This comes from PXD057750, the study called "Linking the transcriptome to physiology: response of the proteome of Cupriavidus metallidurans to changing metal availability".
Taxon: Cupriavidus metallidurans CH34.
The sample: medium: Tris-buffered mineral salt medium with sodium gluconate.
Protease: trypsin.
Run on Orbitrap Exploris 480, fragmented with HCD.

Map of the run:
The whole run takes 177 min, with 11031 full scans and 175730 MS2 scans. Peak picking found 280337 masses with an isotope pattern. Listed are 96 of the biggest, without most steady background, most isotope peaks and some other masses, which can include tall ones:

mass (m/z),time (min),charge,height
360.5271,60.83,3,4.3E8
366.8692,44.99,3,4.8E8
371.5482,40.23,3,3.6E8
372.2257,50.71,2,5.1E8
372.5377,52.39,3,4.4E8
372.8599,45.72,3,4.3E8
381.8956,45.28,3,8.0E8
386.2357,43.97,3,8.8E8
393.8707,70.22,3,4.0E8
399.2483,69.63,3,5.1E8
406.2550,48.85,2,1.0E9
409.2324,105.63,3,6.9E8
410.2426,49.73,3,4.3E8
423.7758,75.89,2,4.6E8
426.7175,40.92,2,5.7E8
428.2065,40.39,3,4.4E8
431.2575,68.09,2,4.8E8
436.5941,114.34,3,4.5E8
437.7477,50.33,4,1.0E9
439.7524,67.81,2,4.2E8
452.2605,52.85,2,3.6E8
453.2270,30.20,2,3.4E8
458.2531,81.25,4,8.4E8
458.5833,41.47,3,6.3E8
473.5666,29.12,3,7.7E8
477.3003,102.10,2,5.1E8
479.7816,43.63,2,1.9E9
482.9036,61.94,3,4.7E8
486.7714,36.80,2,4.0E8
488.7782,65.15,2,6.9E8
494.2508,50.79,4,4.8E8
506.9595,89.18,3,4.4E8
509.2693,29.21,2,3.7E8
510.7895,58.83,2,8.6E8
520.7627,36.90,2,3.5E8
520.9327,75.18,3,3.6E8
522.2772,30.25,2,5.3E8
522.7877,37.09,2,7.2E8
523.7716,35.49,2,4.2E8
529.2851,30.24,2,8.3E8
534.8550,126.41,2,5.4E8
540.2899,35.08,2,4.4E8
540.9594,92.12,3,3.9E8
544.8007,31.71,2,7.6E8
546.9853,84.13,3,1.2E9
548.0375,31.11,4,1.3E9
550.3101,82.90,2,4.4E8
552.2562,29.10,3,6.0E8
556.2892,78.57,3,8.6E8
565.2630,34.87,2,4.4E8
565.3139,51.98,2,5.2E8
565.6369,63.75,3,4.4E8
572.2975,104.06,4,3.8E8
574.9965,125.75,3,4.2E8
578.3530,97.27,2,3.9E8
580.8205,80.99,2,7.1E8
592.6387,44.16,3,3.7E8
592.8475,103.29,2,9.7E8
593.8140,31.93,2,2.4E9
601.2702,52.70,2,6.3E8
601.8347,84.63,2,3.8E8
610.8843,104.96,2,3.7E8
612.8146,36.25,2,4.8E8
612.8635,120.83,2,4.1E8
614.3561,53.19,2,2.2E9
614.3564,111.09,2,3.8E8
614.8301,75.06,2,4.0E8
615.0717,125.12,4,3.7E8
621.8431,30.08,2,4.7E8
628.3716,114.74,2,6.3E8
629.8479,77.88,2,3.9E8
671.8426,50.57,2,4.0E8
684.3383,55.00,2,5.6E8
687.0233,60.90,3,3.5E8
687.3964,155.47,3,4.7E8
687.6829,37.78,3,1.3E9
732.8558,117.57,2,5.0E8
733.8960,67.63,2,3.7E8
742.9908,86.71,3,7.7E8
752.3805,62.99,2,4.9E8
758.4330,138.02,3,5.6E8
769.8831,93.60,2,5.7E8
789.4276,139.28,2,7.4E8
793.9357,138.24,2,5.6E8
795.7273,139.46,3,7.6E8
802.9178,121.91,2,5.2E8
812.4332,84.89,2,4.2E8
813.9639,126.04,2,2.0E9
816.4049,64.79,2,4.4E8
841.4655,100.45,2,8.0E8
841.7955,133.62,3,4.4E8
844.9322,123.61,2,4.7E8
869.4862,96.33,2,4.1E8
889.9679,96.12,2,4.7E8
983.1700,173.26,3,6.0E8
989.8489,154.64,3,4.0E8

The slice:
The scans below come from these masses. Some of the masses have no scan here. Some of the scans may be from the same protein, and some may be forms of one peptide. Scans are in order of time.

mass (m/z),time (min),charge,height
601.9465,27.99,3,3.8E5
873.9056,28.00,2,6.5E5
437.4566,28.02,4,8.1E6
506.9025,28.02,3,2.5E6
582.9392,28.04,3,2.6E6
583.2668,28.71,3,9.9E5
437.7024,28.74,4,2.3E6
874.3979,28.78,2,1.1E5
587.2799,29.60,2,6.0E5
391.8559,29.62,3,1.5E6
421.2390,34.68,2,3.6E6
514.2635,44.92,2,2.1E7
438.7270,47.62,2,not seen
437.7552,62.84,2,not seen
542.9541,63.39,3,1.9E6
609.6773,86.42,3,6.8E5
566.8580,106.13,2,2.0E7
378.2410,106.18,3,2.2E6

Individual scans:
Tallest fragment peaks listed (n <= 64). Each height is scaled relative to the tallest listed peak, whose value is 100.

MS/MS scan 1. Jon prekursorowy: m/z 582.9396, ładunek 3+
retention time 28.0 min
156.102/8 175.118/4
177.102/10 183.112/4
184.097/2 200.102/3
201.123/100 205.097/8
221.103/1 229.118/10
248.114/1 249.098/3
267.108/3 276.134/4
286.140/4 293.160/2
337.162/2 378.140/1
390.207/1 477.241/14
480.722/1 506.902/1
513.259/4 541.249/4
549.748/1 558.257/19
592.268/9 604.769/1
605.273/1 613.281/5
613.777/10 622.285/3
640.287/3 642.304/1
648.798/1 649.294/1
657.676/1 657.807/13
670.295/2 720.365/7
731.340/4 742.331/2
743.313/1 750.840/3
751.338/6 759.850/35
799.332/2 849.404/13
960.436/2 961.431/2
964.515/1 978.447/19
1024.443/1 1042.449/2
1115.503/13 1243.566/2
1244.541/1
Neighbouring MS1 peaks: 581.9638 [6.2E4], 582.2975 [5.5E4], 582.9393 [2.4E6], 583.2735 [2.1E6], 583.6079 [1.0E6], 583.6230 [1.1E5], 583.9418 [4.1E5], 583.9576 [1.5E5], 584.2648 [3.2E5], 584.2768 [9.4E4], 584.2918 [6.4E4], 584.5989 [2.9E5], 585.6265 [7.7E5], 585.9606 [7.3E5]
Peptide candidates: {"DIGFAQHEEKDSNTR": "confident"}
Source protein: ATP-dependent protease ATPase subunit HslU (hslU, Q1LS58)
Matched peaks:
175.118,y1
177.102,internal-GF-CO
200.102,internal-AQ
201.123,a2
205.097,internal-GF
229.118,b2
249.098,internal-HE-H2O
267.108,internal-HE
276.134,internal-GFA
286.140,b3
337.162,internal-AQH
390.207,y3
477.241,y4
480.722,y8-H2O++
506.902,y13+++
549.748,y9-NH3++
558.257,y9++
592.268,y5
613.281,y10-H2O++
613.777,y10-NH3++
622.285,y10++
648.798,y11-H2O++
649.294,y11-NH3++
657.807,y11++
670.295,b12-H2O++
720.365,y6
731.340,y12++
750.840,y13-H2O++
759.850,y13++
849.404,y7
960.436,y8-H2O
961.431,y8-H2O isotope
978.447,y8
1115.503,y9
1243.566,y10

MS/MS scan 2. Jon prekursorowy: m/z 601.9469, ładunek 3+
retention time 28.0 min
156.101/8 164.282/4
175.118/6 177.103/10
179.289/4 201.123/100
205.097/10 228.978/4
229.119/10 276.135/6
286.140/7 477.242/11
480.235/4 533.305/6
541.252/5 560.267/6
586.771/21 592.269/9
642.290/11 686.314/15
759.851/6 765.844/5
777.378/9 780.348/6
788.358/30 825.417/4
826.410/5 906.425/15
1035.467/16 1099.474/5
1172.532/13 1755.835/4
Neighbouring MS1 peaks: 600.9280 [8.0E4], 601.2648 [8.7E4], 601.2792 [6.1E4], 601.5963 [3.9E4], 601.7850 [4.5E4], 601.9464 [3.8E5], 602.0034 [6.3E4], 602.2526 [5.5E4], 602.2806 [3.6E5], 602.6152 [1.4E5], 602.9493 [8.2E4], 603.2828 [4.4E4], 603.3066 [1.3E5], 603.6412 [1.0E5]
Relative to scan 1, the neutral mass is about 57.02 Da heavier. Recurring here: scan 1's b2, b3, y1, y4 and y5. Shifted by that mass, divided by the ion's charge: that scan's y6 to 777.378, y7 to 906.425, y8 to 1035.467, y9 to 1172.532, y9++ to 586.771.
Peptide candidates: {"DIGFAQHEEK[Carbamidomethyl]DSNTR": "likely"}
Source protein: ATP-dependent protease ATPase subunit HslU (hslU, Q1LS58), if the peptide is right
Matched peaks:
175.118,y1
177.103,internal-GF-CO
201.123,a2
205.097,internal-GF
229.119,b2
276.135,internal-GFA
286.140,b3
477.242,y4
586.771,y9++
592.269,y5
642.290,y10-NH3++
686.314,y11++
759.851,y12++
777.378,y6
788.358,y13++
906.425,y7
1035.467,y8
1172.532,y9

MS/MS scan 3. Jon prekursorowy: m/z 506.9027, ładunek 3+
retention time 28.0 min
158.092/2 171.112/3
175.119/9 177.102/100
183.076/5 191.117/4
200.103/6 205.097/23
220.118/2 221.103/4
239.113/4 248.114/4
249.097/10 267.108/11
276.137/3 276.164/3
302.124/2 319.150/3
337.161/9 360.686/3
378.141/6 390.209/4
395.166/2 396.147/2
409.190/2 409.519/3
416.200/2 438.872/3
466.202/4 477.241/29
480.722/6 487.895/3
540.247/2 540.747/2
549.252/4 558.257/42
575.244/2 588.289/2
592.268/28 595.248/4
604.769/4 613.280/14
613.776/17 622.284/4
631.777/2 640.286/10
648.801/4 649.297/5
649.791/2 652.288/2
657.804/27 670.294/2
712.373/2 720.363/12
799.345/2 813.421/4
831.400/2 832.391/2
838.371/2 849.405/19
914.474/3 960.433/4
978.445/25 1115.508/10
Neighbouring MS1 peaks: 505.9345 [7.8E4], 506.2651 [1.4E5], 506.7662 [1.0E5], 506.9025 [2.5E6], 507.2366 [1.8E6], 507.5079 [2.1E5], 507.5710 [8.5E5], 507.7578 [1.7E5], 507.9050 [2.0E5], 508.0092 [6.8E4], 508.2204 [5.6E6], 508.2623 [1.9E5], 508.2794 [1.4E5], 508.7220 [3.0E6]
Relative to scan 1, this peptide measures about 228.11 Da lighter. The two peak together, so the shorter may have broken off the longer in the ion source. The peaks in common include scan 1's y5, y6, y7, y8, y9, y9++, y10++ and y11++.
Peptide candidates: {"GFAQHEEKDSNTR": "confident"}
Source protein: ATP-dependent protease ATPase subunit HslU (hslU, Q1LS58)
Matched peaks:
158.092,y1-NH3
175.119,y1
177.102,a2
200.103,internal-AQ
205.097,b2
239.113,internal-HE-CO
249.097,internal-HE-H2O
267.108,internal-HE
276.137,b3
276.164,y2
337.161,internal-AQH
360.686,y6++
390.209,y3
395.166,internal-QHE
416.200,y7-H2O++
438.872,y11+++
466.202,internal-AQHE
477.241,y4
480.722,y8-H2O++
487.895,y12+++
549.252,y9-H2O++
558.257,y9++
575.244,y5-NH3
592.268,y5
613.280,y10-H2O++
613.776,y10-NH3++
622.284,y10++
648.801,y11-H2O++
649.297,y11-NH3++
652.288,b6-H2O
657.804,y11++
670.294,b6
720.363,y6
831.400,y7-H2O
849.405,y7
960.433,y8-H2O
978.445,y8
1115.508,y9

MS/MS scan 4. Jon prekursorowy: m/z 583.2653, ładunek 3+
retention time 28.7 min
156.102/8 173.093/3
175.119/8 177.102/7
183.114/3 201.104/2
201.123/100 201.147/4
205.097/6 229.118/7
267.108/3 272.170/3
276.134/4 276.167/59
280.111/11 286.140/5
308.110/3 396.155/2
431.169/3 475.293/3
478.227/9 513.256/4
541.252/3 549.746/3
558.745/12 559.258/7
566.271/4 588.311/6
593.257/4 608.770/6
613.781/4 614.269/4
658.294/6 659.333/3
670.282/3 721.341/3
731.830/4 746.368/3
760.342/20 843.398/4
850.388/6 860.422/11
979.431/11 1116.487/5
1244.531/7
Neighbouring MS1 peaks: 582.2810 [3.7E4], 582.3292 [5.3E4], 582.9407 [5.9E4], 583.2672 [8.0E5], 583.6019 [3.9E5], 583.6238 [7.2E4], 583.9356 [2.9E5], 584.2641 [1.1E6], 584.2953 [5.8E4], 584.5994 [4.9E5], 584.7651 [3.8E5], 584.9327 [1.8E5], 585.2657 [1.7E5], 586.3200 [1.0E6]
Compared with scan 1, this peptide measures about 0.98 Da heavier. Recurring here: scan 1's b2, b3 and y1. Shifted by that mass: scan 1's y4 to 478.227, y5 to 593.257, y6 to 721.341, y7 to 850.388, y8 to 979.431.
Peptide candidates: {"DIGFAQHEEKDSN[Deamidated]TR": "confident"}
Source protein: ATP-dependent protease ATPase subunit HslU (hslU, Q1LS58)
Matched peaks:
175.119,y1
177.102,internal-GF-CO
201.123,a2
205.097,internal-GF
229.118,b2
267.108,internal-HE
276.134,internal-GFA
276.167,y2
286.140,b3
478.227,y4
549.746,y9-H2O++
558.745,y9++
593.257,y5
613.781,y10-H2O++
614.269,y10-NH3++
658.294,y11++
721.341,y6
731.830,y12++
760.342,y13++
850.388,y7
979.431,y8
1116.487,y9
1244.531,y10

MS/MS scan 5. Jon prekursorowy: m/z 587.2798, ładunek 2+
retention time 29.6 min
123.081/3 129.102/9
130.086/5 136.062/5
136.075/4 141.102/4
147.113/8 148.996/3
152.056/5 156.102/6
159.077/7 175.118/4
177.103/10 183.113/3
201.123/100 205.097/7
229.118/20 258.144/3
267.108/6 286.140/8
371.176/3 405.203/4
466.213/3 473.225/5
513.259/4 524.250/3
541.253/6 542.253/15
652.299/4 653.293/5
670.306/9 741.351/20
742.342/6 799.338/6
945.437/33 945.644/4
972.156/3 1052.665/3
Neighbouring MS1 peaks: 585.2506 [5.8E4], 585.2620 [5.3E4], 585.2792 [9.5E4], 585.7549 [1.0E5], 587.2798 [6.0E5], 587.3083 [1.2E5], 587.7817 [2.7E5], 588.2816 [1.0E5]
Relative to scan 1, the neutral mass is about 573.25 Da lighter. Shared peaks include scan 1's b2 and b3. Shifted by that mass, divided by the ion's charge: that scan's y6 to 147.113 (y1 here), y8 to 405.203 (y3 here), y9 to 542.253 (y4 here), y10 to 670.306 (y5 here), y11++ to 371.176 (y6++ here).
Peptide candidates: {"DIGFAQHEEK": "confident"}
Source protein: ATP-dependent protease ATPase subunit HslU (hslU, Q1LS58)
Matched peaks:
129.102,y1-H2O
130.086,y1-NH3
147.113,y1
177.103,internal-GF-CO
201.123,a2
205.097,internal-GF
229.118,b2
258.144,a3
267.108,internal-HE
286.140,b3
371.176,y6++
405.203,y3
473.225,y8++
524.250,y4-H2O
542.253,y4
652.299,y5-H2O
653.293,y5-NH3
670.306,y5
741.351,y6
945.437,y8

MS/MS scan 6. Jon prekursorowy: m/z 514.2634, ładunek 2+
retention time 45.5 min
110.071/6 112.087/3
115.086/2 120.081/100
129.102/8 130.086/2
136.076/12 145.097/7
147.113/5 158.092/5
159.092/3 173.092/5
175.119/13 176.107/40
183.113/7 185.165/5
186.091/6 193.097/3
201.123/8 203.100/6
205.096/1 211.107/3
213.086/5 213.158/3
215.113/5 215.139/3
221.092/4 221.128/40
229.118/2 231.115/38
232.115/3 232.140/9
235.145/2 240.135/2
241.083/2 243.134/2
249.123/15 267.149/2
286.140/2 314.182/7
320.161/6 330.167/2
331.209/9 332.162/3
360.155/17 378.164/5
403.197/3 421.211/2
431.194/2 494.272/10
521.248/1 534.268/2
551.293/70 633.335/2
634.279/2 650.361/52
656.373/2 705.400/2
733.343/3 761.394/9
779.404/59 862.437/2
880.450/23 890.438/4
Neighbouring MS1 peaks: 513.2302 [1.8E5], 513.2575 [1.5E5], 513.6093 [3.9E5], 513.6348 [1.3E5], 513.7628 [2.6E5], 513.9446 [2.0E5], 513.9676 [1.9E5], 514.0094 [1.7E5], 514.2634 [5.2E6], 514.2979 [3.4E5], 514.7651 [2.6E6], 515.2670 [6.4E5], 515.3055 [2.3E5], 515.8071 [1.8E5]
Peptide candidates: {"FTEVGYVGR": "confident"}
Source protein: ATP-dependent protease ATPase subunit HslU (hslU, Q1LS58)
Matched peaks:
112.087,imm. R-NH3
120.081,imm. F
136.076,imm. Y
158.092,y1-NH3
175.119,y1
193.097,internal-GY-CO
201.123,internal-EV-CO
211.107,internal-EV-H2O
215.113,y2-NH3
221.092,internal-GY
221.128,a2
229.118,internal-EV
231.115,b2-H2O
232.140,y2
249.123,b2
286.140,internal-EVG
314.182,y3-NH3
320.161,internal-VGY
330.167,internal-TEV
331.209,y3
360.155,b3-H2O
378.164,b3
494.272,y4
534.268,y5-NH3
551.293,y5
633.335,y6-NH3
650.361,y6
761.394,y7-H2O
779.404,y7
862.437,y8-H2O
880.450,y8

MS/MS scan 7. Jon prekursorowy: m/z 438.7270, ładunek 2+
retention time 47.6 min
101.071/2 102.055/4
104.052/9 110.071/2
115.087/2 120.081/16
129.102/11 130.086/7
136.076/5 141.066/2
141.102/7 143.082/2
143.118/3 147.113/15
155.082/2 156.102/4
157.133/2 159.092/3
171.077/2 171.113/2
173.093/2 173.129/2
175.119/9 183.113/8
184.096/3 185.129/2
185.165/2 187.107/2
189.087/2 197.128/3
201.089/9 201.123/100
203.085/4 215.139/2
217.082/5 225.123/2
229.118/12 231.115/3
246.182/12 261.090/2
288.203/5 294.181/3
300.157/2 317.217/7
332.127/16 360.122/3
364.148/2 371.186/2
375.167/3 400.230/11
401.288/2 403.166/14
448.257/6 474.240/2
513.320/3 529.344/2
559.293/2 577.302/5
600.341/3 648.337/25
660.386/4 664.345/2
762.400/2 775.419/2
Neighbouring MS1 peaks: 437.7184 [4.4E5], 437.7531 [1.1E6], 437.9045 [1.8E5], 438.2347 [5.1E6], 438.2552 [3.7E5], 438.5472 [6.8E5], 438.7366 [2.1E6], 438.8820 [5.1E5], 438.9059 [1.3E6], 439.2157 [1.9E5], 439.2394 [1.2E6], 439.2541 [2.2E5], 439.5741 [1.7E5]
Peptide candidates: {"DLAEMAVK": "confident"}
Source protein: ATP-dependent protease ATPase subunit HslU (hslU, Q1LS58)
Matched peaks:
102.055,imm. E
104.052,imm. M
129.102,y1-H2O
130.086,y1-NH3
143.118,internal-AV-CO
147.113,y1
157.133,internal-LA-CO
171.113,internal-AV
173.093,internal-AE-CO
185.129,internal-LA
201.089,internal-AE
201.123,a2
203.085,internal-MA
229.118,b2
246.182,y2
261.090,internal-EM
300.157,b3
317.217,y3
332.127,internal-AEM
403.166,internal-AEMA
448.257,y4
559.293,y5-H2O
577.302,y5
648.337,y6

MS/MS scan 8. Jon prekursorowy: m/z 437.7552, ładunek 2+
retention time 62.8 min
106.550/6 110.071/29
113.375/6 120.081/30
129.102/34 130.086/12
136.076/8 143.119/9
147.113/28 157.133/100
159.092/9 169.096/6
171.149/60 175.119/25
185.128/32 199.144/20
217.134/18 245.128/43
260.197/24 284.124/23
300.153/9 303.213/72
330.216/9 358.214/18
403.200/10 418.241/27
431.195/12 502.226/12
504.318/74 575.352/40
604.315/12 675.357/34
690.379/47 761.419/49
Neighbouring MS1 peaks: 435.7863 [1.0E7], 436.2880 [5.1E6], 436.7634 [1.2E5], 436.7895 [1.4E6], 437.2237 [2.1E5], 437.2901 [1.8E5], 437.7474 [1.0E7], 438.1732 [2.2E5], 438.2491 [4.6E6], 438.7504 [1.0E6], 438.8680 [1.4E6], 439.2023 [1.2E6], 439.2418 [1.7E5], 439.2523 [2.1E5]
Peptide candidates: {"LADAPFIK": "confident"}
Source protein: ATP-dependent protease ATPase subunit HslU (hslU, Q1LS58)
Matched peaks:
120.081,imm. F
129.102,y1-H2O
130.086,y1-NH3
147.113,y1
157.133,a2
169.096,internal-AP
185.128,b2
217.134,internal-PF-CO
245.128,internal-PF
260.197,y2
284.124,internal-DAP
300.153,b3
358.214,internal-PFI
431.195,internal-DAPF
504.318,y4
575.352,y5
690.379,y6
761.419,y7

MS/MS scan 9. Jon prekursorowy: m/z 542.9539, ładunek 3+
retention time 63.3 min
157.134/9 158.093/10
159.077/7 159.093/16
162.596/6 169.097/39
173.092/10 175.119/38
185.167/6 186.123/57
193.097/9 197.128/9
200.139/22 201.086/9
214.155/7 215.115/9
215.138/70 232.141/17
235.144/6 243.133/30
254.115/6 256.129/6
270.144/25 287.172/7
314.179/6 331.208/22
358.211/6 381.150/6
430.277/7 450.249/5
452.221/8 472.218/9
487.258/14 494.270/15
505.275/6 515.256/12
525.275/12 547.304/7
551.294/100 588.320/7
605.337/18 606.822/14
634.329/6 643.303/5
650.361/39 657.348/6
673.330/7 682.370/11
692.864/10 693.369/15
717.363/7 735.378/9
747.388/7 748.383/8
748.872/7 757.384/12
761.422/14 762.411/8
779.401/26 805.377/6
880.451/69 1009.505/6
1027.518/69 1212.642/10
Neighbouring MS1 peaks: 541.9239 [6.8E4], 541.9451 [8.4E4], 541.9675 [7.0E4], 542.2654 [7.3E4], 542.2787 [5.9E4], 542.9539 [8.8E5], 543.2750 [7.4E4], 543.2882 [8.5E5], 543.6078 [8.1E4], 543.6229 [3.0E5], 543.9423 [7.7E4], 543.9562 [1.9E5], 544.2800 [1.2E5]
Against scan 6, this peptide measures about 599.33 Da heavier. Shared peaks include that scan's y1, y2, y3, y4, y5, y6, y7 and y8.
Peptide candidates: {"IEATK[Carbamidomethyl]FTEVGYVGR": "probable"}
Source protein: ATP-dependent protease ATPase subunit HslU (hslU, Q1LS58)
Matched peaks:
158.093,y1-NH3
173.092,internal-AT
175.119,y1
201.086,internal-EA
215.115,y2-NH3
215.138,a2
232.141,y2
243.133,b2
287.172,internal-TK[Carbamidomethyl]
314.179,y3-NH3
331.208,y3
358.211,internal-ATK[Carbamidomethyl]
494.270,y4
505.275,internal-ATK[Carbamidomethyl]F
551.294,y5
606.822,y10++
650.361,y6
657.348,y11++
692.864,y12++
693.369,y12++ isotope
748.383,y13-H2O++
748.872,y13-NH3++
757.384,y13++
779.401,y7
880.451,y8
1009.505,y9-H2O
1027.518,y9
1212.642,y10

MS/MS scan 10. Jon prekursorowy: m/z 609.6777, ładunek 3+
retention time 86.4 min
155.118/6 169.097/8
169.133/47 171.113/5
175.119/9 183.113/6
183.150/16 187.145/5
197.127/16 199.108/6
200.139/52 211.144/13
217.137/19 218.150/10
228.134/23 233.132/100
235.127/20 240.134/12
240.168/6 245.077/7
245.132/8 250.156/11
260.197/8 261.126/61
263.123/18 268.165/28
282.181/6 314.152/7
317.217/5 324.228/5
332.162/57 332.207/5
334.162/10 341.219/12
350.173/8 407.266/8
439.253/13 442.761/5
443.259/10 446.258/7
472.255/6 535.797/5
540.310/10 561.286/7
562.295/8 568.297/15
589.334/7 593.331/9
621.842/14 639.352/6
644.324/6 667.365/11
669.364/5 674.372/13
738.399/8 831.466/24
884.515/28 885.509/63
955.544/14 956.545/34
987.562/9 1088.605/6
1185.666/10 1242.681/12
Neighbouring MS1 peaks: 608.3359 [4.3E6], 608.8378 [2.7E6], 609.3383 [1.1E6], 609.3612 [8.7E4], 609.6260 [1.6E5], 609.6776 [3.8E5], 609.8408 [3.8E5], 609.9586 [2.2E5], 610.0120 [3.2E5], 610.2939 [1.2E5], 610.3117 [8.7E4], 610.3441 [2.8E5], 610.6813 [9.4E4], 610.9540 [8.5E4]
Peptide candidates: {"NILMIGPTGVGK[Carbamidomethyl]TEIAR": "likely"}
Source protein: ATP-dependent protease ATPase subunit HslU (hslU, Q1LS58), if the peptide is right
Matched peaks:
175.119,y1
200.139,a2
228.134,b2
341.219,b3
472.255,b4
535.797,y10-H2O++
589.334,y5
593.331,y11++
621.842,y12++
831.466,y7
987.562,y9
1088.605,y10
1185.666,y11
1242.681,y12

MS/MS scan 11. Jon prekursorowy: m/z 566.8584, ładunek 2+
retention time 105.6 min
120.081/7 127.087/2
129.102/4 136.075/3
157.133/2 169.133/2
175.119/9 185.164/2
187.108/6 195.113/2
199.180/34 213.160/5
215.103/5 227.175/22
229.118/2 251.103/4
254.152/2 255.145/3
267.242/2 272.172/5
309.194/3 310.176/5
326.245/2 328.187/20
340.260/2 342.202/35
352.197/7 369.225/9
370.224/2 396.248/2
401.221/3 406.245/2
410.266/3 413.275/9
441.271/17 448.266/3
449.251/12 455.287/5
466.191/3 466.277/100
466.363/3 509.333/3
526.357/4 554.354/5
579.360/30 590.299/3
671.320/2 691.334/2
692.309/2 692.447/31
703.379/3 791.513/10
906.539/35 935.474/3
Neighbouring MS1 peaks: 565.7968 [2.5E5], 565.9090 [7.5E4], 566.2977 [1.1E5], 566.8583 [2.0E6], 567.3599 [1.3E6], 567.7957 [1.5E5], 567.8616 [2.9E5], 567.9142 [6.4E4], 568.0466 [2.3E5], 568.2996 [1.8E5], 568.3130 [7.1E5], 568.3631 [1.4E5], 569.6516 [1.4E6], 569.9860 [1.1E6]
Peptide candidates: {"LLDVLLPPPR": "confident"}
Source protein: ATP-dependent protease ATPase subunit HslU (hslU, Q1LS58)
Matched peaks:
175.119,y1
185.164,internal-VL-CO
187.108,internal-DV-CO
195.113,internal-PP
199.180,a2
213.160,internal-VL
215.103,internal-DV
227.175,b2
229.118,internal-LD
255.145,y2-NH3
272.172,y2
326.245,internal-VLL
328.187,internal-LDV
342.202,b3
352.197,y3-NH3
369.225,y3
413.275,a4
441.271,b4
448.266,y4-H2O
449.251,y4-NH3
466.277,y4
526.357,a5
554.354,b5
579.360,y5
692.447,y6
791.513,y7
906.539,y8

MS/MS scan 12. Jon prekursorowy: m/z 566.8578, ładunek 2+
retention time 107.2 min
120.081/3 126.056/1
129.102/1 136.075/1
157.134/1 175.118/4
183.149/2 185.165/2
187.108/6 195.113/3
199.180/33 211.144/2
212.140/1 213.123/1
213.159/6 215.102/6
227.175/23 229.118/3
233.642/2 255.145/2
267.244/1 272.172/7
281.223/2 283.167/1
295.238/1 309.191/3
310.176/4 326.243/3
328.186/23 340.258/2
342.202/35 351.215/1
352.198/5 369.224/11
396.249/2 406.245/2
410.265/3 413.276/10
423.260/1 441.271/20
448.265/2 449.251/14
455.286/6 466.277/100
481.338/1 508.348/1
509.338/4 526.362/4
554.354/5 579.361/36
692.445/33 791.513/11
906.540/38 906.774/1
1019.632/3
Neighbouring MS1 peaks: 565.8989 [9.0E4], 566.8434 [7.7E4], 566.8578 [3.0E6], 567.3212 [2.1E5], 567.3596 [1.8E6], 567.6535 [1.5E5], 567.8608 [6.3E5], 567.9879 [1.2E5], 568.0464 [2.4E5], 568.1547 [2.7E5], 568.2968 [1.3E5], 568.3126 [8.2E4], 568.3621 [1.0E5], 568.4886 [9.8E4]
The same precursor as scan 11, but 2 min later. The peaks in common include scan 11's y1, y2, y3, y4, y5, y6, y7 and y8.
Peptide candidates: {"LLDVLLPPPR": "confident"}
Source protein: ATP-dependent protease ATPase subunit HslU (hslU, Q1LS58)
Matched peaks:
175.118,y1
183.149,internal-LP-CO
185.165,internal-VL-CO
187.108,internal-DV-CO
195.113,internal-PP
199.180,a2
211.144,internal-LP
213.159,internal-VL
215.102,internal-DV
227.175,b2
229.118,internal-LD
255.145,y2-NH3
272.172,y2
326.243,internal-VLL
328.186,internal-LDV
342.202,b3
351.215,y3-H2O
352.198,y3-NH3
369.224,y3
413.276,a4
423.260,b4-H2O
441.271,b4
448.265,y4-H2O
449.251,y4-NH3
466.277,y4
526.362,a5
554.354,b5
579.361,y5
692.445,y6
791.513,y7
906.540,y8
1019.632,y9

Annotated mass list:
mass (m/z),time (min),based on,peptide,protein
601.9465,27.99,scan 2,DIGFAQHEEK[Carbamidomethyl]DSNTR (uncertain),"hslU, if the peptide is right"
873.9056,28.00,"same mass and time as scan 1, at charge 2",DIGFAQHEEKDSNTR,hslU
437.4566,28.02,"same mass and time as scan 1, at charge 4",DIGFAQHEEKDSNTR,hslU
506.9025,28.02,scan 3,GFAQHEEKDSNTR,hslU
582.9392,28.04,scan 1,DIGFAQHEEKDSNTR,hslU
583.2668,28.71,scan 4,DIGFAQHEEKDSN[Deamidated]TR,hslU
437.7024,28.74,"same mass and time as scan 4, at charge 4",DIGFAQHEEKDSN[Deamidated]TR,hslU
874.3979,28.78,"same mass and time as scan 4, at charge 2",DIGFAQHEEKDSN[Deamidated]TR,hslU
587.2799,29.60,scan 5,DIGFAQHEEK,hslU
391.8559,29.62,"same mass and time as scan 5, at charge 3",DIGFAQHEEK,hslU
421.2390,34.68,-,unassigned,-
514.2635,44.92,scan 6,FTEVGYVGR,hslU
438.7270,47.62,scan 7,DLAEMAVK,hslU
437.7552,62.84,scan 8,LADAPFIK,hslU
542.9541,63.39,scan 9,IEATK[Carbamidomethyl]FTEVGYVGR,hslU
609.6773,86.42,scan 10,NILMIGPTGVGK[Carbamidomethyl]TEIAR (uncertain),"hslU, if the peptide is right"
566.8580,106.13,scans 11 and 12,LLDVLLPPPR,hslU
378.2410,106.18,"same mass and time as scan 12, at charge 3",LLDVLLPPPR,hslU

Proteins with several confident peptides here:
- Scans 1, 3, 4, 5, 6, 7, 8, 9, 11 and 12: 8 peptides of ATP-dependent protease ATPase subunit HslU (hslU, Q1LS58). These scans cover residues 70-91, 99-106 and 128-152 of its 439 residues. Scans 2 and 10 may belong here too.